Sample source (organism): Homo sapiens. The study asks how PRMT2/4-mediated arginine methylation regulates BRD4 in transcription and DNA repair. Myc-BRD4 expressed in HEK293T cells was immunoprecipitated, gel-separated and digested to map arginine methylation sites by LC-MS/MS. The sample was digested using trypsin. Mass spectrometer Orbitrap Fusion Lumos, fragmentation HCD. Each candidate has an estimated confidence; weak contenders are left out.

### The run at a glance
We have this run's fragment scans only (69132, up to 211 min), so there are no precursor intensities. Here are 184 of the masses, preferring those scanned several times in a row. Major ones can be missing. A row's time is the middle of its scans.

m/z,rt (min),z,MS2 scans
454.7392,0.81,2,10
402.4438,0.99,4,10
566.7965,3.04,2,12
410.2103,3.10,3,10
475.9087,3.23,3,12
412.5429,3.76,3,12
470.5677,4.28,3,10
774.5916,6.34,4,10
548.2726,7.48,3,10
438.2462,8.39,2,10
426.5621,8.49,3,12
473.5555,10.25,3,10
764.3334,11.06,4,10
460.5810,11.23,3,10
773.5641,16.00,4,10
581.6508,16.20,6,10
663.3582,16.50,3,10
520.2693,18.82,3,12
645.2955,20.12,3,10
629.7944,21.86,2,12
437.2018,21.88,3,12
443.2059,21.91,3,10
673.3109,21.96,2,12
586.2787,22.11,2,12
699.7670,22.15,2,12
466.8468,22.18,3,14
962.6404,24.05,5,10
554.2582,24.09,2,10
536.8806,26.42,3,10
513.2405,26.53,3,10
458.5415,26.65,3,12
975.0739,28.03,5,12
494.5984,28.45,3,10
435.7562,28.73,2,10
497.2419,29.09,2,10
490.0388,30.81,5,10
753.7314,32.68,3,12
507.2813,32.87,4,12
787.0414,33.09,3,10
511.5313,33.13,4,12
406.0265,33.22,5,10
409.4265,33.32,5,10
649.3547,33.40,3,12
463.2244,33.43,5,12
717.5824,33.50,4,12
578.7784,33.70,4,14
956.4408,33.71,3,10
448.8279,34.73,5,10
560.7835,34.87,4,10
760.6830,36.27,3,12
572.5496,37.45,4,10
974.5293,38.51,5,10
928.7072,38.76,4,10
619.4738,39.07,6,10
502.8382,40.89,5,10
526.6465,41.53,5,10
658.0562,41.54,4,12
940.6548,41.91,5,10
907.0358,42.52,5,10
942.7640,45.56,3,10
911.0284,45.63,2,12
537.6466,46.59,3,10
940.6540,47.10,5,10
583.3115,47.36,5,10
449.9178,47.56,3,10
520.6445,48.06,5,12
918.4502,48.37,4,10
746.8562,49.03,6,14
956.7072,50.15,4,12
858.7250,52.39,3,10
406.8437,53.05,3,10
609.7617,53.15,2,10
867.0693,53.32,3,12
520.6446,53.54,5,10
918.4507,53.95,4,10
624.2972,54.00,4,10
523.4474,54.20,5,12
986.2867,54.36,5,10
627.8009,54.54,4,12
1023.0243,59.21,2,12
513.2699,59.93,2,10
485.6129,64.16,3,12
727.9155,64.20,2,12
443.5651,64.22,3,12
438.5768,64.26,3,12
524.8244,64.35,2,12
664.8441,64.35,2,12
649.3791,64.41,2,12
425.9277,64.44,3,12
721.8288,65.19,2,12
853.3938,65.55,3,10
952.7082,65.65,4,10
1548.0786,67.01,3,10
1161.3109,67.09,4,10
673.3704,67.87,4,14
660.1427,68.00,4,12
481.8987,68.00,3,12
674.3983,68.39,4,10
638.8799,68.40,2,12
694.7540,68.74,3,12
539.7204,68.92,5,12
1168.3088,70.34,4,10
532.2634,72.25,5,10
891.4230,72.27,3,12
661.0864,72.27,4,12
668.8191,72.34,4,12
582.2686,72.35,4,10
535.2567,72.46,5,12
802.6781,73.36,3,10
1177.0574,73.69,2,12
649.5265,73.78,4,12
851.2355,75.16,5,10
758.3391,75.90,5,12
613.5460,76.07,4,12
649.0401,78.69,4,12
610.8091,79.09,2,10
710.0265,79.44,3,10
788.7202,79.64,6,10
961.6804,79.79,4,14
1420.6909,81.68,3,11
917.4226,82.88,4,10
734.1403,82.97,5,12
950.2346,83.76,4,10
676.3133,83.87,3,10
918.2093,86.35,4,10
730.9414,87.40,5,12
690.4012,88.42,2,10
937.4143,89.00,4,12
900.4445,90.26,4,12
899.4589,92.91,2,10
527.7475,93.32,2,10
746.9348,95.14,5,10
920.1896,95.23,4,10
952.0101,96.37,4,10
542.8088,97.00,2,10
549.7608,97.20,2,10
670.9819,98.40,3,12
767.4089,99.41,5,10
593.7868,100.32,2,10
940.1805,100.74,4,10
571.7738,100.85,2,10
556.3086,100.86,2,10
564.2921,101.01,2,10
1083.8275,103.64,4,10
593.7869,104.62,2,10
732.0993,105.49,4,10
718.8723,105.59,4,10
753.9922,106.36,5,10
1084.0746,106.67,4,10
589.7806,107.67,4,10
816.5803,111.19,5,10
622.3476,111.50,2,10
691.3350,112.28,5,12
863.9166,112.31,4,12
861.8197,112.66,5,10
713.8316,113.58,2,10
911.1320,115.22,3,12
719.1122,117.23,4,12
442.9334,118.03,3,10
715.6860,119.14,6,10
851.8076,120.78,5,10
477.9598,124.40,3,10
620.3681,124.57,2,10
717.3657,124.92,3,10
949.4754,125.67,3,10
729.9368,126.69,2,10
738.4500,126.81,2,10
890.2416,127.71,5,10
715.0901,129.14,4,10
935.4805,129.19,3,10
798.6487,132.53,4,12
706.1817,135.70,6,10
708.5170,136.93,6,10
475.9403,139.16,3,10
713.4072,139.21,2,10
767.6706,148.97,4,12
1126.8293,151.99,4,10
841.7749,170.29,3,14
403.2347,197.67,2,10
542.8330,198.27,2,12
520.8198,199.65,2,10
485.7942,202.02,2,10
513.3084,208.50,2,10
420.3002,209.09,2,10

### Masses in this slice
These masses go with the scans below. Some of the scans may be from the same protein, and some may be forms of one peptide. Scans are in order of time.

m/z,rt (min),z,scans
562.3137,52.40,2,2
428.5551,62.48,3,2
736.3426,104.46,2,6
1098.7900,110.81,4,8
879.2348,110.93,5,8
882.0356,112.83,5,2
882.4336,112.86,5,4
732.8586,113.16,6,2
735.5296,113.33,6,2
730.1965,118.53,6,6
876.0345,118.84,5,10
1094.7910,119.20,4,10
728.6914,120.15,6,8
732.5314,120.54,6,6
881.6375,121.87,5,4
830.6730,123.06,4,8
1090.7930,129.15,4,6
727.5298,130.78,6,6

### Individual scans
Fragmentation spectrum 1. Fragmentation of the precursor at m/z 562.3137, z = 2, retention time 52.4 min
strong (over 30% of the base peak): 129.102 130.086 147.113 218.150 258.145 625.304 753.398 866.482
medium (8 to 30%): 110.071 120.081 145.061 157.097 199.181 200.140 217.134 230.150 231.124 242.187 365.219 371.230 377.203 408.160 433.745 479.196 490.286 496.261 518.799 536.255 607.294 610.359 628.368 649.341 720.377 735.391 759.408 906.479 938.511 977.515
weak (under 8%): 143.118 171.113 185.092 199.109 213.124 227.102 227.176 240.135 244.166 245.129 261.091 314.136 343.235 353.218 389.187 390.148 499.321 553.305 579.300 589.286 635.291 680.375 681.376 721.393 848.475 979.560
Interpreted peaks:
* 753.398 = y6
* 866.482 = y7
* 258.145 = b3
* 129.102 = y1-18
* 147.113 = y1
* 625.304 = y5
* 218.150 = y2
* 130.086 = y1-17
* 496.261 = y4
* 120.081 = imm. F
* 607.294 = y5-18
* 759.408 = b7
* 433.745 = y7^2+
* 365.219 = y3
* 518.799 = y9^2+
* 242.187 = int. LK
* 628.368 = b6
* 371.230 = b4
* 906.479 = b8
* 536.255 = int. KEMF
* 490.286 = y8^2+
* 145.061 = b2
* 377.203 = y6^2+
* 199.181 = int. IL-28
* 408.160 = int. EMF
* 610.359 = b6-18
* 230.150 = a3
* 977.515 = b9
* 200.140 = y2-18
* 479.196 = int. EMFA
* 735.391 = y6-18
* 979.560 = y8
* 553.305 = prec-18^2+
* 240.135 = b3-18
* 390.148 = int. EMF-18
* 848.475 = y7-18
* 261.091 = int. EM
* 143.118 = int. GI-28
* 499.321 = b5
* 227.176 = int. IL
* 343.235 = a4
* 389.187 = int. KEM
* 353.218 = b4-18
* 171.113 = int. GI
Match: SGILKEMFAK
Probability: 99%

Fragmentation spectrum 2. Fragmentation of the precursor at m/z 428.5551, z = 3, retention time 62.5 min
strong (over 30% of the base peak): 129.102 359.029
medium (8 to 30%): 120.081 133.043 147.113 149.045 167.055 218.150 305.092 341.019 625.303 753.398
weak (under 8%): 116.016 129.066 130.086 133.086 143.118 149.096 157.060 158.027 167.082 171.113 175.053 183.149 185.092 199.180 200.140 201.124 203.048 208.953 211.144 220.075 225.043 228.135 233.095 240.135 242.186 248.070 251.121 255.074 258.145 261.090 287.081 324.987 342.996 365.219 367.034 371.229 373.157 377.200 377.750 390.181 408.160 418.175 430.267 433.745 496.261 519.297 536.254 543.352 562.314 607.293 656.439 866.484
Compared with scan 1, this peptide measures about 160.03 Da heavier. Recurring here: that scan's y2, y3, y4, y5, y6, y6^2+, y7 and y7^2+. Shifted by that mass: that scan's b2 to 305.092 (b3 here), b3 to 418.175 (b4 here).
Interpreted peaks:
* 129.102 = y1-18
* 625.303 = y5
* 147.113 = y1
* 753.398 = y6
* 305.092 = b3
* 218.150 = y2
* 133.043 = a1
* 120.081 = imm. F
* 130.086 = y1-17
* 365.219 = y3
* 496.261 = y4
* 220.075 = a2
* 866.484 = y7
* 258.145 = int. SGI
* 607.293 = y5-18
* 390.181 = a4
* 248.070 = b2
* 433.745 = y7^2+
* 418.175 = b4
* 287.081 = b3-18
* 408.160 = int. EMF
* 200.140 = y2-18
* 371.229 = int. LKE
* 562.314 = y10^2+
* 240.135 = int. SGI-18
* 377.200 = y6^2+
* 536.254 = int. KEMF
* 201.124 = y2-17
Match: C(cam)SGILKEMFAK
Probability: 99%

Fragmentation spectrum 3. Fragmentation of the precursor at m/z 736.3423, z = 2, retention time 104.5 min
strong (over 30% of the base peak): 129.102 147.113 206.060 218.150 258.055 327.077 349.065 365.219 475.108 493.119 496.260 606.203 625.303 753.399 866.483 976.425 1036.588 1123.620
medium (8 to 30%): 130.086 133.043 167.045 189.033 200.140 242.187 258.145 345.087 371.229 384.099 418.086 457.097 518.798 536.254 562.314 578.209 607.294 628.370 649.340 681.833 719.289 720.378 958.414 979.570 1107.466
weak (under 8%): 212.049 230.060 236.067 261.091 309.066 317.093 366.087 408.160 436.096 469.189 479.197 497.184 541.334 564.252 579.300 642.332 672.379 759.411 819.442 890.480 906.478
Relative to scan 2, the neutral mass is about 188.03 Da heavier. Recurring here: scan 2's y1, y2, y3, y4, y5, y6, y7 and y10^2+. Moved by the same mass: that scan's b2 to 436.096 (b3 here), b3 to 493.119 (b4 here), b4 to 606.203 (b5 here).
Interpreted peaks:
* 475.108 = b4-18
* 866.483 = y7
* 493.119 = b4
* 753.399 = y6
* 218.150 = y2
* 129.102 = y1-18
* 147.113 = y1
* 1036.588 = y9
* 606.203 = b5
* 625.303 = y5
* 349.065 = b2
* 976.425 = b8
* 1123.620 = y10
* 365.219 = y3
* 496.260 = y4
* 130.086 = y1-17
* 607.294 = y5-18
* 1107.466 = b9
* 133.043 = imm. C(cam)
* 189.033 = b1
* 979.570 = y8
* 418.086 = b3-18
* 562.314 = y10^2+
* 258.145 = int. KE
* 719.289 = b6
* 578.209 = a5
* 536.254 = int. KEMF
* 242.187 = int. LK
* 200.140 = y2-18
* 958.414 = b8-18
* 518.798 = y9^2+
* 371.229 = int. LKE
* 436.096 = b3
* 408.160 = int. EMF
* 479.197 = int. EMFA
* 642.332 = y11^2+
* 261.091 = int. EM
Match: (fo)-C(cam)C(cam)SGILKEMFAK
Probability: 90%

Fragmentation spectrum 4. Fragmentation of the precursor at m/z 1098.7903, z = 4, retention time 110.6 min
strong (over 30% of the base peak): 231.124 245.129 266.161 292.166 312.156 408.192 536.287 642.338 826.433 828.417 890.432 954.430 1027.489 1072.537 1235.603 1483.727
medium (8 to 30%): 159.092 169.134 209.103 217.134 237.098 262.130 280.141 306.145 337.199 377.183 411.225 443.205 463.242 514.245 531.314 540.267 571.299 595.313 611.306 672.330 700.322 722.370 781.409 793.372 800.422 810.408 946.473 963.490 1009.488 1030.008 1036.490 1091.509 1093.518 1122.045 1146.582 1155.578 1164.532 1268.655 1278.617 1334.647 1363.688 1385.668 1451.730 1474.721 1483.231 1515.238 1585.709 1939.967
Interpreted peaks:
* 828.417 = b7
* 890.432 = y8-64
* 954.430 = y8
* 1235.603 = b10
* 1483.727 = y26-64^2+ M+1
* 266.161 = b2
* 642.338 = b6
* 1072.537 = b9
* 536.287 = int. PFYK
* 1027.489 = y9-64
* 408.192 = int. PFY
* 312.156 = int. PVD
* 337.199 = b3
* 571.299 = b5
* 306.145 = int. AAY
* 595.313 = y5
* 377.183 = int. AAYA
* 1155.578 = y10-64
* 159.092 = imm. W
* 800.422 = a7
* 611.306 = int. PVDVEA
* 1483.231 = y26-64^2+
* 531.314 = y5-64
* 1363.688 = b11
* 443.205 = int. HAAY
* 540.267 = int. PVDVE
* 1515.238 = y26^2+
* 280.141 = int. HAA
* 411.225 = int. PVDV
* 810.408 = b7-18
* 722.370 = b12-17^2+
* 463.242 = b8^2+
Match: KHAAYAWPFYKPVDVEALGLHDYC(cam)DIIKHPM(ox)DM(ox)STIK
Probability: 90%

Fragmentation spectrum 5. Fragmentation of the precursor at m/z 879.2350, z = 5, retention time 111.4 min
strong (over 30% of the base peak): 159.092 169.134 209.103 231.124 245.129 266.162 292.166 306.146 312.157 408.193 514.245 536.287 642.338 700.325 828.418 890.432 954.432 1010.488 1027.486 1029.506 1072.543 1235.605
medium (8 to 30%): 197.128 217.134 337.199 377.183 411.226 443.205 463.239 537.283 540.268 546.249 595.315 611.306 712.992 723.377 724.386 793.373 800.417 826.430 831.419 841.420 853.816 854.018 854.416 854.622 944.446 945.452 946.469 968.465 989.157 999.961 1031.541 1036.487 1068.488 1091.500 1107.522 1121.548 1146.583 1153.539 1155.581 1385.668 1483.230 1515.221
The same neutral mass as scan 4, at another charge. Recurring here: that scan's b6, b7, b8^2+, b9, b10, y5, y8 and y26^2+.
Interpreted peaks:
* 890.432 = y8-64
* 828.418 = b7
* 954.432 = y8
* 1235.605 = b10
* 1072.543 = b9
* 312.157 = int. PVD
* 159.092 = imm. W
* 1027.486 = y9-64
* 536.287 = int. PFYK
* 266.162 = b2
* 306.146 = int. AAY
* 642.338 = b6
* 1010.488 = y26^3+
* 408.193 = int. PFY
* 1091.500 = y9
* 377.183 = int. AAYA
* 611.306 = int. PVDVEA
* 463.239 = b8^2+
* 546.249 = y9^2+
* 337.199 = b3
* 1153.539 = y19^2+
* 1068.488 = y17^2+
* 595.315 = y5
* 1036.487 = y17-64^2+
* 999.961 = y16^2+
* 540.268 = int. PVDVE
* 1515.221 = y26^2+
* 723.377 = y12^2+
* 411.226 = int. PVDV
* 1483.230 = y26-64^2+
* 443.205 = int. HAAY
* 1155.581 = y10-64
Match: KHAAYAWPFYKPVDVEALGLHDYC(cam)DIIKHPM(ox)DM(ox)STIK
Probability: 90%

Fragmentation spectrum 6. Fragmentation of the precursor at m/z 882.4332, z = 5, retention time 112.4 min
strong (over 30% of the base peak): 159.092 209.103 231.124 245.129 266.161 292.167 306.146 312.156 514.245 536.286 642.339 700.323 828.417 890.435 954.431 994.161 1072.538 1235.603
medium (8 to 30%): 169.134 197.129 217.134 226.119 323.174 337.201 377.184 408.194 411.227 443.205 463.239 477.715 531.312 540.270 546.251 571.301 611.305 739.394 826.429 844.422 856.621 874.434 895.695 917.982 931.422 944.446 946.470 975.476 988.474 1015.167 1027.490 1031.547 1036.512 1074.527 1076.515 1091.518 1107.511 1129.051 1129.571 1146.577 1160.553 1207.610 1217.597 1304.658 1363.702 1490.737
Interpreted peaks:
* 828.417 = b7
* 1235.603 = b10
* 954.431 = y8
* 1072.538 = b9
* 536.286 = int. PFYK
* 159.092 = imm. W
* 312.156 = int. PVD
* 642.339 = b6
* 266.161 = b2
* 306.146 = int. AAY
* 377.184 = int. AAYA
* 408.194 = int. PFY
* 611.305 = y5
* 540.270 = int. PVDVE
* 463.239 = b8^2+
* 546.251 = y9^2+
* 988.474 = b25^3+
* 571.301 = b5
* 411.227 = int. PVDV
* 443.205 = int. HAAY
* 337.201 = b3
* 477.715 = y8^2+
* 1217.597 = b10-18
* 1363.702 = b11
* 1207.610 = a10
Match: KHAAYAWPFYKPVDVEALGLH(ox)DYC(cam)DIIKHPMDM(diox)STIK
Probability: 15%
Other candidates: KHAAYAWPFYKPVDVEALGLHDYC(cam)DIIKHPM(ox)DM(diox)STIK [10%]; KHAAYAWPFYKP(ox)VDVEALGLHDYC(cam)DIIKHPMDM(diox)STIK [5%]; something unlisted [70%]
Same sequence; the site is what is uncertain.

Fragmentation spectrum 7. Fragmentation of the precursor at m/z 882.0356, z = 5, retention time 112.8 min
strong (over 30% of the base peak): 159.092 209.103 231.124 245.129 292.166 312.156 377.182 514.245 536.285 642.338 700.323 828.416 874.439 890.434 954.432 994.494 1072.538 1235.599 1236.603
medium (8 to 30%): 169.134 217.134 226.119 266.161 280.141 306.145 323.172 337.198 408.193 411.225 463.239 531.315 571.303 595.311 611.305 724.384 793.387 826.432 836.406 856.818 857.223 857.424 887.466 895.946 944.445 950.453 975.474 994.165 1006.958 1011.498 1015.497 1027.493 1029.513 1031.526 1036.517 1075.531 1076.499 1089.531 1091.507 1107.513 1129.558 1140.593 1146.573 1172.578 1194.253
Compared with scan 5, the neutral mass is about 14.00 Da heavier. Shared peaks include scan 5's b6, b7, b8^2+, b9, b10, y5, y8 and y9. Moved by the same mass, divided by the ion's charge: that scan's y16^2+ to 1006.958.
Interpreted peaks:
* 828.416 = b7
* 890.434 = y8-64
* 1072.538 = b9
* 1236.603 = b10 M+1
* 159.092 = imm. W
* 1235.599 = b10
* 536.285 = int. PFYK
* 312.156 = int. PVD
* 954.432 = y8
* 642.338 = b6
* 377.182 = int. AAYA
* 306.145 = int. AAY
* 408.193 = int. PFY
* 266.161 = b2
* 1027.493 = y9-64
* 611.305 = int. PVDVEA
* 463.239 = b8^2+
* 571.303 = b5
* 1006.958 = y16^2+
* 411.225 = int. PVDV
* 337.198 = b3
* 595.311 = y5
* 1091.507 = y9
* 531.315 = y5-64
* 887.466 = b15^2+
* 280.141 = int. HAA
Match: KHAAYAWPFYKPVDVEALGLHDYC(cam)DIIK(me)HPM(ox)DM(ox)STIK
Probability: 75%
Other candidates: KHAAYAWPFYK(me)PVDVEALGLHDYC(cam)DIIKHPM(ox)DM(ox)STIK [10%]
Same sequence; the site is what is uncertain.

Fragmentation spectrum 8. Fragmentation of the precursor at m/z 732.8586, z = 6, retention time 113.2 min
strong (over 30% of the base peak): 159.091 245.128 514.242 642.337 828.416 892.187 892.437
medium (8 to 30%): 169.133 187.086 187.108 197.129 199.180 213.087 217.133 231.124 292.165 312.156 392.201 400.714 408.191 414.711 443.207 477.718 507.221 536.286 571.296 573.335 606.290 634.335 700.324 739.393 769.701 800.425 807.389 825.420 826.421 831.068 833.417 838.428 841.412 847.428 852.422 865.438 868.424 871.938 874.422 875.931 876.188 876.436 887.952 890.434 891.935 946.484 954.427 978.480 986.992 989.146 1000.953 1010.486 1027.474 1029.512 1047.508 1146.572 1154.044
Interpreted peaks:
* 159.091 = imm. W
* 642.337 = b6
* 828.416 = b7
* 414.711 = b7^2+
* 1010.486 = y26^3+
* 954.427 = y8
* 536.286 = int. PFYK
* 477.718 = y8^2+
* 312.156 = int. PVD
* 408.191 = int. PFY
* 571.296 = b5
* 443.207 = int. HAAY
* 800.425 = a7
Match: KHAAYAWPFYKPVDVEALGLHDYC(cam)DIIKHPMDM(diox)STIK
Probability: 15%
Other candidates: KHAAYAWPFYKPVDVEALGLHDYC(cam)DIIKHPM(diox)DMSTIK [15%]; something unlisted [70%]
Same sequence; the site is what is uncertain.

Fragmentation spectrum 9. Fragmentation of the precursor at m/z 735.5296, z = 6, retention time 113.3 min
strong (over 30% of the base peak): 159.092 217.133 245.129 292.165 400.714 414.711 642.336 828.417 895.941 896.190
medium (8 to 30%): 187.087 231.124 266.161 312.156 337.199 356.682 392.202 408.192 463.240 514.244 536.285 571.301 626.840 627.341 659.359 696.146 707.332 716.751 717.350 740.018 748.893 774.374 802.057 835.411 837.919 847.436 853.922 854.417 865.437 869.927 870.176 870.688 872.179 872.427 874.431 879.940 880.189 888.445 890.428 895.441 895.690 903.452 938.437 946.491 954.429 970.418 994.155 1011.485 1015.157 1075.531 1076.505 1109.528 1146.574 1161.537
Interpreted peaks:
* 159.092 = imm. W
* 642.336 = b6
* 828.417 = b7
* 414.711 = b7^2+
* 536.285 = int. PFYK
* 408.192 = int. PFY
* 571.301 = b5
* 312.156 = int. PVD
* 837.919 = b14^2+
* 266.161 = b2
* 970.418 = y8
* 337.199 = b3
* 463.240 = b8^2+
* 1161.537 = y19^2+
Match: KHAAYAWPFYKPVDVEALGLHDYC(cam)DIIKHPM(ox)DM(diox)STIK
Probability: 30%
Other candidates: something unlisted [70%]

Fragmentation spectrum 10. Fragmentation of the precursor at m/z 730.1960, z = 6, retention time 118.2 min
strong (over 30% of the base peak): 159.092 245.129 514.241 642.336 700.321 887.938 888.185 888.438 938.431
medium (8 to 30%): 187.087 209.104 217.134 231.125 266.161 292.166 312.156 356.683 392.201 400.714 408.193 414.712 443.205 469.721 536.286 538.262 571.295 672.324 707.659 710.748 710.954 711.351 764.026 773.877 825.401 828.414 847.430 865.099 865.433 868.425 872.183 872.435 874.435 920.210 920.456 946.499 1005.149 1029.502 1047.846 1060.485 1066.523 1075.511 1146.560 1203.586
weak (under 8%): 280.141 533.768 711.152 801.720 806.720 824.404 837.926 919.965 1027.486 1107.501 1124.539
Interpreted peaks:
* 159.092 = imm. W
* 642.336 = b6
* 938.431 = y8
* 828.414 = b7
* 414.712 = b7^2+
* 1005.149 = y26^3+
* 536.286 = int. PFYK
* 874.435 = y8-64
* 408.193 = int. PFY
* 1060.485 = y17^2+
* 443.205 = int. HAAY
* 312.156 = int. PVD
* 469.721 = y8^2+
* 764.026 = y19^3+
* 825.401 = y21^3+
* 571.295 = b5
* 1047.846 = y27^3+
* 1203.586 = y10
* 266.161 = b2
* 801.720 = y20^3+
* 280.141 = int. HAA
* 837.926 = b14^2+
Match: KHAAYAWPFYKPVDVEALGLHDYC(cam)DIIKHPMDM(ox)STIK
Probability: 45%
Other candidates: KHAAYAWPFYKPVDVEALGLHDYC(cam)DIIKHPM(ox)DMSTIK [40%]
Same sequence; the site is what is uncertain.

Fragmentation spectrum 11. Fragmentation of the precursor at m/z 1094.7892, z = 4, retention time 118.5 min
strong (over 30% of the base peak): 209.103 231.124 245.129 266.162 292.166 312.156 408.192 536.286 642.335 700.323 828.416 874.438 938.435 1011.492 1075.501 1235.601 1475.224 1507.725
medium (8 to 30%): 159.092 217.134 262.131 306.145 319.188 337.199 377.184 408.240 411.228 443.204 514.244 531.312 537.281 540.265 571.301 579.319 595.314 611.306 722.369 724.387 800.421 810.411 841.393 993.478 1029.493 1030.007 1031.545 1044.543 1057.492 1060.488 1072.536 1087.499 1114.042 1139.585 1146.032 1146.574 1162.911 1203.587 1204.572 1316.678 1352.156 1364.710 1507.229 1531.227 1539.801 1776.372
Against scan 4, this peptide measures about 16.00 Da lighter. The peaks in common include scan 4's b2, b3, b5, b6, b7, b9, b10 and y5. Shifted by that mass, divided by the ion's charge: that scan's y8 to 938.435, y26^2+ to 1507.229.
Interpreted peaks:
* 828.416 = b7
* 938.435 = y8
* 874.438 = y8-64
* 1235.601 = b10
* 408.192 = int. PFY
* 536.286 = int. PFYK
* 1075.501 = y9
* 1507.725 = y26^2+ M+1
* 1011.492 = y9-64
* 266.162 = b2
* 312.156 = int. PVD
* 1475.224 = y26-64^2+
* 642.335 = b6
* 1072.536 = b9
* 800.421 = a7
* 159.092 = imm. W
* 306.145 = int. AAY
* 337.199 = b3
* 571.301 = b5
* 1139.585 = y10-64
* 1203.587 = y10
* 611.306 = int. PVDVEA
* 443.204 = int. HAAY
* 377.184 = int. AAYA
* 595.314 = y5
* 1316.678 = y11
* 1060.488 = y17^2+
* 810.411 = b7-18
* 1044.543 = a9
* 411.228 = int. PVDV
* 1057.492 = y9-18
* 1507.229 = y26^2+
* 408.240 = b4
* 531.312 = y5-64
* 722.369 = b12-17^2+
* 540.265 = int. PVDVE
* 319.188 = b3-18
Match: KHAAYAWPFYKPVDVEALGLHDYC(cam)DIIKHPMDM(ox)STIK
Probability: 55%
Other candidates: KHAAYAWPFYKPVDVEALGLHDYC(cam)DIIKHPM(ox)DMSTIK [35%]
Same sequence; the site is what is uncertain.

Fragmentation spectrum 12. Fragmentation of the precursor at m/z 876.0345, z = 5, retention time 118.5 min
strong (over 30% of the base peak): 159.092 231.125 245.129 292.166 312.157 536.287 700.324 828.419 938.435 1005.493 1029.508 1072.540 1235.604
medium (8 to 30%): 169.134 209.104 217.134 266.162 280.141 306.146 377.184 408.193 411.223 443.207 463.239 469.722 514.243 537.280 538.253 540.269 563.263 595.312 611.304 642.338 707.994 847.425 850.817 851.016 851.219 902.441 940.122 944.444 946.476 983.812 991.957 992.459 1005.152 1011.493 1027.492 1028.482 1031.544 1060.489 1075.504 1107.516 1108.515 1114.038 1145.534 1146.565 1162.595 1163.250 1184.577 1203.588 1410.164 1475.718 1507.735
Against scan 4, this peptide measures about 16.00 Da lighter. Shared peaks include scan 4's b2, b6, b7, b8^2+, b9, b10 and y5. Shifted by that mass: scan 4's y8 to 938.435.
Interpreted peaks:
* 938.435 = y8
* 828.419 = b7
* 1005.493 = y26^3+ M+1
* 312.157 = int. PVD
* 1072.540 = b9
* 159.092 = imm. W
* 1235.604 = b10
* 536.287 = int. PFYK
* 1075.504 = y9
* 1011.493 = y9-64
* 1060.489 = y17^2+
* 408.193 = int. PFY
* 266.162 = b2
* 538.253 = y9^2+
* 642.338 = b6
* 377.184 = int. AAYA
* 306.146 = int. AAY
* 1028.482 = y17-64^2+
* 463.239 = b8^2+
* 1203.588 = y10
* 1005.152 = y26^3+
* 611.304 = int. PVDVEA
* 992.459 = y16^2+ M+1
* 1145.534 = y19^2+
* 469.722 = y8^2+
* 280.141 = int. HAA
* 540.269 = int. PVDVE
* 411.223 = int. PVDV
* 1108.515 = y18-17^2+
* 443.207 = int. HAAY
* 595.312 = y5
* 991.957 = y16^2+
Match: KHAAYAWPFYKPVDVEALGLHDYC(cam)DIIKHPMDM(ox)STIK
Probability: 85%
Other candidates: something unlisted [15%]

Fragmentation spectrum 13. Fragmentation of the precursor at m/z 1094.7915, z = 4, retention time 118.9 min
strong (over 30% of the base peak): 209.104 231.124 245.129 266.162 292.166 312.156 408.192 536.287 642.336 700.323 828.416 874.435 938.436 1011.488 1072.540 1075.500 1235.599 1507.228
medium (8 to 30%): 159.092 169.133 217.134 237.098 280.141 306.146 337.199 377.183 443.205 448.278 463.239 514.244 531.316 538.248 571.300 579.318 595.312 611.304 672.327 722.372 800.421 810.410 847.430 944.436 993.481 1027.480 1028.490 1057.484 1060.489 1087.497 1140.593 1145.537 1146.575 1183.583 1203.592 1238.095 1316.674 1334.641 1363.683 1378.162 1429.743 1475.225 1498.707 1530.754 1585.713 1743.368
Same neutral mass as scan 12, in a different charge state and at about the same time. A modification may sit on another residue here, which would move the fragments between the two sites. The peaks in common include that scan's b9, b10, y8, y9, y9^2+, y10, y17^2+ and y19^2+.
Interpreted peaks:
* 828.416 = b7
* 938.436 = y8
* 874.435 = y8-64
* 1235.599 = b10
* 292.166 = int. YK
* 536.287 = int. PFYK
* 1075.500 = y9
* 245.129 = int. PF
* 1072.540 = b9
* 642.336 = b6
* 266.162 = b2
* 408.192 = int. PFY
* 209.104 = int. HA
* 312.156 = int. PVD
* 1507.228 = y26^2+
* 1475.225 = y26-64^2+
* 571.300 = b5
* 159.092 = imm. W
* 800.421 = a7
* 337.199 = b3
* 306.146 = int. AAY
* 579.318 = y5
* 443.205 = int. HAAY
* 1203.592 = y10
* 1363.683 = b11
* 611.304 = int. PVDVEA
* 1316.674 = y11
* 377.183 = int. AAYA
* 280.141 = int. HAA
* 1060.489 = y17^2+
* 1145.537 = y19^2+
* 1028.490 = y17-64^2+
* 217.134 = int. PF-28
* 722.372 = b12-17^2+
* 1183.583 = y30^3+
* 1498.707 = y26-17^2+
* 1057.484 = y9-18
* 1429.743 = y12
* 463.239 = b8^2+
* 448.278 = y4
* 538.248 = y9^2+
* 810.410 = b7-18
* 1530.754 = b26^2+
Match: KHAAYAWPFYKPVDVEALGLHDYC(cam)DIIKHPM(ox)DMSTIK
Probability: 55%
Other candidates: KHAAYAWPFYKPVDVEALGLHDYC(cam)DIIKHPMDM(ox)STIK [40%]
Same sequence; the site is what is uncertain.

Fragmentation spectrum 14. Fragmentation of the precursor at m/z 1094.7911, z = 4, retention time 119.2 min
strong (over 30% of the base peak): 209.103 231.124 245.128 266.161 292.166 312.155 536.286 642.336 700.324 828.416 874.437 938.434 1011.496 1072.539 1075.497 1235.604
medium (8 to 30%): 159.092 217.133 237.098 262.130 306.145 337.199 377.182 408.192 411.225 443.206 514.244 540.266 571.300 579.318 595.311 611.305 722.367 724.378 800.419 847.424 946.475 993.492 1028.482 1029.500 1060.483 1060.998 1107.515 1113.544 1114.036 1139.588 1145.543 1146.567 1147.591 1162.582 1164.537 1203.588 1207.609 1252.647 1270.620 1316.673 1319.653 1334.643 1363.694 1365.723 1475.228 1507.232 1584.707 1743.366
Interpreted peaks:
* 828.416 = b7
* 938.434 = y8
* 874.437 = y8-64
* 1235.604 = b10
* 1075.497 = y9
* 536.286 = int. PFYK
* 642.336 = b6
* 1072.539 = b9
* 266.161 = b2
* 312.155 = int. PVD
* 1011.496 = y9-64
* 408.192 = int. PFY
* 1475.228 = y26-64^2+
* 306.145 = int. AAY
* 337.199 = b3
* 159.092 = imm. W
* 571.300 = b5
* 1203.588 = y10
* 1507.232 = y26^2+
* 579.318 = y5
* 1139.588 = y10-64
* 800.419 = a7
* 377.182 = int. AAYA
* 1114.036 = y19-64^2+ M+1
* 611.305 = int. PVDVEA
* 540.266 = int. PVDVE
* 1363.694 = b11
* 411.225 = int. PVDV
* 443.206 = int. HAAY
* 1316.673 = y11
* 1207.609 = a10
* 1060.483 = y17^2+
* 1145.543 = y19^2+
* 722.367 = b12-17^2+
* 1028.482 = y17-64^2+
* 1113.544 = y19-64^2+
Match: KHAAYAWPFYKPVDVEALGLHDYC(cam)DIIKHPM(ox)DMSTIK
Probability: 50%
Other candidates: KHAAYAWPFYKPVDVEALGLHDYC(cam)DIIKHPMDM(ox)STIK [40%]
Same sequence; the site is what is uncertain.

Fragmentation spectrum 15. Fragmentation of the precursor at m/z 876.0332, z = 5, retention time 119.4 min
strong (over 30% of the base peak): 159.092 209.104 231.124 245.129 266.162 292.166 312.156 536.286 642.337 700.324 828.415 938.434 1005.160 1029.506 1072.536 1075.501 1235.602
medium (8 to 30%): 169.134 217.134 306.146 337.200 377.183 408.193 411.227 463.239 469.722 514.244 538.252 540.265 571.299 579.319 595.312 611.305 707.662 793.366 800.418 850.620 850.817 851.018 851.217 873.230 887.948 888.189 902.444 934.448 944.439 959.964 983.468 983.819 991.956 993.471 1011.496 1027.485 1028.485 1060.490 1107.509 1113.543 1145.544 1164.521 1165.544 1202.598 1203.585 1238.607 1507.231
The same precursor as scan 12. Shared peaks include scan 12's y8^2+, y9, y9^2+, y10, y16^2+, y17^2+, y19^2+ and y26^3+.
Interpreted peaks:
* 938.434 = y8
* 828.415 = b7
* 1075.501 = y9
* 1235.602 = b10
* 1072.536 = b9
* 536.286 = int. PFYK
* 159.092 = imm. W
* 266.162 = b2
* 642.337 = b6
* 1005.160 = y26^3+
* 312.156 = int. PVD
* 1060.490 = y17^2+
* 408.193 = int. PFY
* 1011.496 = y9-64
* 1145.544 = y19^2+
* 538.252 = y9^2+
* 377.183 = int. AAYA
* 611.305 = int. PVDVEA
* 306.146 = int. AAY
* 469.722 = y8^2+
* 1028.485 = y17-64^2+
* 1203.585 = y10
* 1113.543 = y19-64^2+
* 337.200 = b3
* 540.265 = int. PVDVE
* 463.239 = b8^2+
* 1507.231 = y26^2+
* 934.448 = y15^2+
* 800.418 = a7
* 902.444 = y15-64^2+
* 571.299 = b5
* 991.956 = y16^2+
* 411.227 = int. PVDV
* 595.312 = y5
* 959.964 = y16-64^2+
Match: KHAAYAWPFYKPVDVEALGLHDYC(cam)DIIKHPMDM(ox)STIK
Probability: 55%
Other candidates: KHAAYAWPFYKPVDVEALGLHDYC(cam)DIIKHPM(ox)DMSTIK [35%]
Same sequence; the site is what is uncertain.

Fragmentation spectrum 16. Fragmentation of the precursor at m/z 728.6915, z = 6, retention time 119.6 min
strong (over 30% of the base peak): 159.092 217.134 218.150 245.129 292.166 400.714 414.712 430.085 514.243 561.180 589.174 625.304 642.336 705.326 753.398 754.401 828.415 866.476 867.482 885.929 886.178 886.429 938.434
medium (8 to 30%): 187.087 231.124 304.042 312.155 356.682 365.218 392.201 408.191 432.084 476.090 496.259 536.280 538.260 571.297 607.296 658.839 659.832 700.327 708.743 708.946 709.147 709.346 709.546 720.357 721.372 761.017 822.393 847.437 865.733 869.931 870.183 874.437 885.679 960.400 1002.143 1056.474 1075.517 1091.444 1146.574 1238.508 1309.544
Interpreted peaks:
* 159.092 = imm. W
* 642.336 = b6
* 828.415 = b7
* 938.434 = y8
* 414.712 = b7^2+
* 408.191 = int. PFY
* 658.839 = y11^2+
* 1002.143 = y26^3+
* 874.437 = y8-64
* 822.393 = y21^3+
* 761.017 = y19^3+
* 571.297 = b5
* 312.155 = int. PVD
Match: KHAAYAWPFYKPVDVEALGLHDYC(triox)DIIKHPMDM(ox)STIK
Probability: 20%
Other candidates: KHAAYAWPFYKPVDVEALGLHDYC(triox)DIIKHPM(ox)DMSTIK [15%]; something unlisted [65%]
Same sequence; the site is what is uncertain.

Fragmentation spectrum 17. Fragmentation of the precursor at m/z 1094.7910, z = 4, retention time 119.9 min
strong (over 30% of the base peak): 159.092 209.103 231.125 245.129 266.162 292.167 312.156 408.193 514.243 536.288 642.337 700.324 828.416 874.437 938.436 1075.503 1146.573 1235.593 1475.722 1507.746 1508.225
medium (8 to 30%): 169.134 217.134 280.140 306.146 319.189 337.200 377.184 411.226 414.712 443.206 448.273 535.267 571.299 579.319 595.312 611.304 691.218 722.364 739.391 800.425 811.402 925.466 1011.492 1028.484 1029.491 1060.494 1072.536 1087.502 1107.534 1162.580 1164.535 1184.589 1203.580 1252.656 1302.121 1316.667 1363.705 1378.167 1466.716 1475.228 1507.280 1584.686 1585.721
The same neutral mass as scan 12, at another charge. A modification may sit on another residue here, which would move the fragments between the two sites. Shared peaks include that scan's b6, b7, b9, b10, y8, y9, y10 and y17^2+.
Interpreted peaks:
* 828.416 = b7
* 874.437 = y8-64
* 938.436 = y8
* 536.288 = int. PFYK
* 408.193 = int. PFY
* 1075.503 = y9
* 1235.593 = b10
* 642.337 = b6
* 312.156 = int. PVD
* 159.092 = imm. W
* 266.162 = b2
* 1011.492 = y9-64
* 579.319 = y5
* 306.146 = int. AAY
* 1072.536 = b9
* 571.299 = b5
* 337.200 = b3
* 611.304 = int. PVDVEA
* 1363.705 = b11
* 800.425 = a7
* 443.206 = int. HAAY
* 377.184 = int. AAYA
* 1060.494 = y17^2+
* 1203.580 = y10
* 280.140 = int. HAA
* 1302.121 = y22^2+
* 722.364 = b12-17^2+
* 1028.484 = y17-64^2+
* 414.712 = b7^2+
* 925.466 = b8
* 1316.667 = y11
* 319.189 = b3-18
* 448.273 = y4
* 811.402 = b7-17
* 411.226 = int. PVDV
Match: KHAAYAWPFYKPVDVEALGLHDYC(cam)DIIKHPM(ox)DMSTIK
Probability: 50%
Other candidates: KHAAYAWPFYKPVDVEALGLHDYC(cam)DIIKHPMDM(ox)STIK [40%]
Same sequence; the site is what is uncertain.

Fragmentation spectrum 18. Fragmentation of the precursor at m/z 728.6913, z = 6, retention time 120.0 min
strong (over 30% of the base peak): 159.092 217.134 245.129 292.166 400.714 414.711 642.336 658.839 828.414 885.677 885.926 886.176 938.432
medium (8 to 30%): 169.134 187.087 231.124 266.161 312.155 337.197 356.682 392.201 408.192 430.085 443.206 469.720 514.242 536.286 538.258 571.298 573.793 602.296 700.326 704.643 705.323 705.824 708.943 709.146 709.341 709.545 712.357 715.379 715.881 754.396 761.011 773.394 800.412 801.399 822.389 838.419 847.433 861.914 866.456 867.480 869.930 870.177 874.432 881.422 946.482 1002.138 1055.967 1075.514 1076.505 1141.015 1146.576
Interpreted peaks:
* 159.092 = imm. W
* 642.336 = b6
* 828.414 = b7
* 938.432 = y8
* 414.711 = b7^2+
* 658.839 = y11^2+
* 1002.138 = y26^3+
* 408.192 = int. PFY
* 536.286 = int. PFYK
* 1055.967 = y17^2+
* 312.155 = int. PVD
* 874.432 = y8-64
* 469.720 = y8^2+
* 822.389 = y21^3+
* 602.296 = y10^2+
* 571.298 = b5
* 761.011 = y19^3+
* 266.161 = b2
* 337.197 = b3
* 443.206 = int. HAAY
* 715.881 = y12^2+ M+1
* 1141.015 = y19^2+
* 715.379 = y12^2+
Match: KHAAYAWPFYKPVDVEALGLHDYC(triox)DIIKHPMDM(ox)STIK
Probability: 20%
Other candidates: KHAAYAWPFYKPVDVEALGLHDYC(triox)DIIKHPM(ox)DMSTIK [15%]; something unlisted [65%]
Same sequence; the site is what is uncertain.

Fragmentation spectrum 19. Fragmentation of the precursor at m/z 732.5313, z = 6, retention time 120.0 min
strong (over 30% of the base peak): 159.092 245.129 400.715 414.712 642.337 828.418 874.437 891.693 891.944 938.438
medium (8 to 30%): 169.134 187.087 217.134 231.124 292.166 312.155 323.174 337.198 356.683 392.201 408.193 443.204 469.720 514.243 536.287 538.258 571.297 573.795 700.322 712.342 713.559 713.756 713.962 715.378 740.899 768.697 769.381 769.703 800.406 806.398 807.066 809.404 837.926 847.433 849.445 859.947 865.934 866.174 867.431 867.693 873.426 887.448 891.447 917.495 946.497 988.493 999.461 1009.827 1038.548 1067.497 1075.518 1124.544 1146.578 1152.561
Interpreted peaks:
* 159.092 = imm. W
* 642.337 = b6
* 828.418 = b7
* 938.438 = y8
* 874.437 = y8-64
* 414.712 = b7^2+
* 408.193 = int. PFY
* 891.447 = b23^3+
* 1067.497 = y17^2+
* 1009.827 = y26^3+
* 536.287 = int. PFYK
* 469.720 = y8^2+
* 538.258 = y9^2+
* 312.155 = int. PVD
* 337.198 = b3
* 571.297 = b5
* 837.926 = b14^2+
* 887.448 = b15^2+
* 806.398 = y20^3+
* 715.378 = b19^3+
* 443.204 = int. HAAY
* 1152.561 = y19^2+
* 768.697 = y19^3+
Match: KHAAYAWPFYKPVDVEALGLHDYC(cam)DIIK(me)HPMDM(ox)STIK
Probability: 45%
Other candidates: KHAAYAWPFYKPVDVEALGLHDYC(cam)DIIK(me)HPM(ox)DMSTIK [40%]; something unlisted [15%]
Same sequence; the site is what is uncertain.

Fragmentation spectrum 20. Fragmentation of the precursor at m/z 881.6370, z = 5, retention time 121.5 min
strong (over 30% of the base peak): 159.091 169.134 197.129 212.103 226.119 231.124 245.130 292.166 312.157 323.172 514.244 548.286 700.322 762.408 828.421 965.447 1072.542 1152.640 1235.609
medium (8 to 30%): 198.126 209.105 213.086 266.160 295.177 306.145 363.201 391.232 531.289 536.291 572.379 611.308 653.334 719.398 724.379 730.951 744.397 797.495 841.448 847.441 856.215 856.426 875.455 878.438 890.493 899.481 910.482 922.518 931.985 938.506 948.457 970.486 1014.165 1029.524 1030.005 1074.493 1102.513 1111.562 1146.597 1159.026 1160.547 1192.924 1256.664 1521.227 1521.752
Interpreted peaks:
* 828.421 = b7
* 1235.609 = b10
* 1072.542 = b9
* 312.157 = y5^2+
* 159.091 = imm. W
* 1521.752 = b26-18^2+
* 1074.493 = y17^2+
* 536.291 = int. PFYK
* 1111.562 = y28^3+
* 1192.924 = y30^3+
* 878.438 = b15-18^2+
* 266.160 = b2
* 1521.227 = y26^2+
* 948.457 = y15^2+
* 1160.547 = y29^3+
* 611.308 = int. PVDVEA
* 306.145 = int. AAY
Match: KHAAYAWPFYKPVDVEALGLHDYC(cam)DIIKHPMDM(ox)S(fo)TIK
Probability: 15%
Other candidates: KHAAYAWPFYKPVDVEALGLHDYC(cam)DIIKHPM(ox)DMS(fo)TIK [10%]; KHAAYAWPFYKPVDVEALGLHDYC(cam)DIIKHPMDM(ox)ST(fo)IK [10%]; something unlisted [65%]
Same sequence; the site is what is uncertain.

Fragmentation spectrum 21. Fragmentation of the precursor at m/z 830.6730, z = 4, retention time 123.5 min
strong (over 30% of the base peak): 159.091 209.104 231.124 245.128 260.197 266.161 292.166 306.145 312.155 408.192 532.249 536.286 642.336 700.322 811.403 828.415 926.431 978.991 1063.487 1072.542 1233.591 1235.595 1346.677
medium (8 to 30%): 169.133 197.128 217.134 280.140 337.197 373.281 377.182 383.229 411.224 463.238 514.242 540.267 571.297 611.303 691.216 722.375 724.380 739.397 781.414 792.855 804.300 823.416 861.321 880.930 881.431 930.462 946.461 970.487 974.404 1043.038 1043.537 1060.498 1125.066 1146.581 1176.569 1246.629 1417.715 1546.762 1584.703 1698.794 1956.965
Against scan 12, this peptide measures about 1056.47 Da lighter. Recurring here: scan 12's b2, b6, b7, b8^2+, b9 and b10. Moved by the same mass, divided by the ion's charge: scan 12's y17^2+ to 532.249 (y8^2+ here).
Interpreted peaks:
* 828.415 = b7
* 978.991 = y17^2+
* 1233.591 = y10
* 1063.487 = y8
* 1235.595 = b10
* 292.166 = int. YK
* 926.431 = y7
* 312.155 = int. PVD
* 159.091 = imm. W
* 245.128 = int. PF
* 536.286 = int. PFYK
* 306.145 = int. AAY
* 811.403 = y6
* 1072.542 = b9
* 260.197 = y2
* 408.192 = int. PFY
* 532.249 = y8^2+
* 1346.677 = y11
* 642.336 = b6
* 266.161 = b2
* 209.104 = int. HA
* 169.133 = int. PV-28
* 377.182 = int. AAYA
* 611.303 = int. PVDVEA
* 411.224 = int. PVDV
* 1246.629 = y21^2+
* 217.134 = int. PF-28
* 881.431 = y15^2+ M+1
* 1417.715 = y12
* 540.267 = int. PVDVE
* 880.930 = y15^2+
* 1043.537 = y18^2+ M+1
* 571.297 = b5
* 1956.965 = y17
* 1546.762 = y13
* 463.238 = b8^2+
* 373.281 = y3
* 197.128 = int. PV
* 823.416 = y14^2+
* 1176.569 = y9
* 337.197 = b3
* 280.140 = int. HAA
* 930.462 = y16^2+
* 1043.038 = y18^2+
Match: KHAAYAWPFYKPVDVEALGLHDYC(cam)DIIK
Probability: 99%

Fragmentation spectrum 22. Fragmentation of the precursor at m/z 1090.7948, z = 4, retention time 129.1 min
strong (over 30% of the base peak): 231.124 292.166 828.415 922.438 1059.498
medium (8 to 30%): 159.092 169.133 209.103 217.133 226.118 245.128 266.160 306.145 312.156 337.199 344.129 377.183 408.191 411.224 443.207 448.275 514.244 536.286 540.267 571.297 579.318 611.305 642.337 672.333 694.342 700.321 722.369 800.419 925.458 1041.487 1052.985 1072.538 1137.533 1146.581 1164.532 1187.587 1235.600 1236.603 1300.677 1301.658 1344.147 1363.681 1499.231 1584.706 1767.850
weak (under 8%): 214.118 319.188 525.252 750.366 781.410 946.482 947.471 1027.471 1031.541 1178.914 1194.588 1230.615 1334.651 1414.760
Compared with scan 12, this peptide measures about 15.99 Da lighter. The peaks in common include that scan's b2, b6, b7, b9 and b10. Shifted by that mass, divided by the ion's charge: scan 12's y5 to 579.318, y8 to 922.438, y9 to 1059.498, y10 to 1187.587, y19^2+ to 1137.533.
Interpreted peaks:
* 922.438 = y8
* 828.415 = b7
* 1059.498 = y9
* 292.166 = int. YK
* 579.318 = y5
* 245.128 = int. PF
* 266.160 = b2
* 1499.231 = y26^2+
* 536.286 = int. PFYK
* 1236.603 = b10 M+1
* 642.337 = b6
* 1235.600 = b10
* 312.156 = int. PVD
* 159.092 = imm. W
* 1187.587 = y10
* 1072.538 = b9
* 408.191 = int. PFY
* 209.103 = int. HA
* 306.145 = int. AAY
* 571.297 = b5
* 337.199 = b3
* 377.183 = int. AAYA
* 217.133 = int. PF-28
* 611.305 = int. PVDVEA
* 1041.487 = y9-18
* 1137.533 = y19^2+
* 925.458 = b8
* 1363.681 = b11
* 540.267 = int. PVDVE
* 722.369 = b12-17^2+
* 800.419 = a7
* 448.275 = y4
* 344.129 = int. PMD
* 694.342 = y6
* 443.207 = int. HAAY
* 411.224 = int. PVDV
* 1300.677 = y11
* 319.188 = b3-18
* 1334.651 = y23-18^2+
Match: KHAAYAWPFYKPVDVEALGLHDYC(cam)DIIKHPMDMSTIK
Probability: 90%

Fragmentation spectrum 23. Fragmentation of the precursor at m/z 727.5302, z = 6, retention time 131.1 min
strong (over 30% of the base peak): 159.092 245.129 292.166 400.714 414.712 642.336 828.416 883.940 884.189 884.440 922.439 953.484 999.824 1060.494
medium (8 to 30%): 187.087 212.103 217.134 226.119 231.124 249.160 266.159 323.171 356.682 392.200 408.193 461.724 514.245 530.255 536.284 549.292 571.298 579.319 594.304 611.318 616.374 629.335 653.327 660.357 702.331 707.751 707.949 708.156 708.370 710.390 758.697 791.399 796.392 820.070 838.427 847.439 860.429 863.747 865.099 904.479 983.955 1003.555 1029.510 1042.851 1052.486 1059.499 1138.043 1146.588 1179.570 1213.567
Same neutral mass as scan 22, at another charge, but 2 min later. Shared peaks include scan 22's b2, b5, b6, b7, y5, y8 and y9.
Interpreted peaks:
* 159.092 = imm. W
* 642.336 = b6
* 922.439 = y8
* 828.416 = b7
* 999.824 = y26^3+
* 414.712 = b7^2+
* 1060.494 = y9 M+1
* 530.255 = y9^2+
* 408.193 = int. PFY
* 1059.499 = y9
* 820.070 = y21^3+
* 758.697 = y19^3+
* 579.319 = y5
* 1052.486 = y17^2+
* 536.284 = int. PFYK
* 796.392 = y20^3+
* 594.304 = y10^2+
* 571.298 = b5
* 983.955 = y16^2+
* 266.159 = b2
* 461.724 = y8^2+
Match: KHAAYAWPFYKPVDVEALGLHDYC(cam)DIIKHPMDMSTIK
Probability: 90%

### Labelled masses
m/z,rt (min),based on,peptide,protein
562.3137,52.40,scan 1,SGILKEMFAK,BRD4
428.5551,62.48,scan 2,C(cam)SGILKEMFAK,BRD4
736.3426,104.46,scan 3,(fo)-C(cam)C(cam)SGILKEMFAK,BRD4
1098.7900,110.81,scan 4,KHAAYAWPFYKPVDVEALGLHDYC(cam)DIIKHPM(ox)DM(ox)STIK,BRD4
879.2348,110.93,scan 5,KHAAYAWPFYKPVDVEALGLHDYC(cam)DIIKHPM(ox)DM(ox)STIK,BRD4
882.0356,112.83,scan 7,KHAAYAWPFYKPVDVEALGLHDYC(cam)DIIK(me)HPM(ox)DM(ox)STIK (site uncertain),BRD4
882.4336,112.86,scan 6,KHAAYAWPFYKPVDVEALGLH(ox)DYC(cam)DIIKHPMDM(diox)STIK (only a guess),"BRD4, if the peptide is right"
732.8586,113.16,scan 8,KHAAYAWPFYKPVDVEALGLHDYC(cam)DIIKHPMDM(diox)STIK (only a guess),"BRD4, if the peptide is right"
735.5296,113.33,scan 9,KHAAYAWPFYKPVDVEALGLHDYC(cam)DIIKHPM(ox)DM(diox)STIK (only a guess),"BRD4, if the peptide is right"
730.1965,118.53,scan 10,KHAAYAWPFYKPVDVEALGLHDYC(cam)DIIKHPMDM(ox)STIK (site uncertain),BRD4
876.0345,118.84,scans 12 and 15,KHAAYAWPFYKPVDVEALGLHDYC(cam)DIIKHPMDM(ox)STIK,BRD4
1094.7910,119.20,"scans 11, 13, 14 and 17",KHAAYAWPFYKPVDVEALGLHDYC(cam)DIIKHPM(ox)DMSTIK (site uncertain),BRD4
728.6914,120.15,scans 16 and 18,KHAAYAWPFYKPVDVEALGLHDYC(triox)DIIKHPMDM(ox)STIK (only a guess),"BRD4, if the peptide is right"
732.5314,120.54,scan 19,KHAAYAWPFYKPVDVEALGLHDYC(cam)DIIK(me)HPMDM(ox)STIK (site uncertain),BRD4
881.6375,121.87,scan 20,KHAAYAWPFYKPVDVEALGLHDYC(cam)DIIKHPMDM(ox)S(fo)TIK (only a guess),"BRD4, if the peptide is right"
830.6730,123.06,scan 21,KHAAYAWPFYKPVDVEALGLHDYC(cam)DIIK,BRD4
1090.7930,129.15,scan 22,KHAAYAWPFYKPVDVEALGLHDYC(cam)DIIKHPMDMSTIK,BRD4
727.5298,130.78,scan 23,KHAAYAWPFYKPVDVEALGLHDYC(cam)DIIKHPMDMSTIK,BRD4

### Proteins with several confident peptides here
- Scans 1, 2, 3, 4, 5, 7, 10, 11, 12, 13, 14, 15, 17, 19, 21, 22 and 23: 5 peptides of Bromodomain-containing protein 4 (BRD4, O60885). These scans cover residues 356-404 of its 1362 residues. Scans 6, 8, 9, 16, 18 and 20 may belong here too.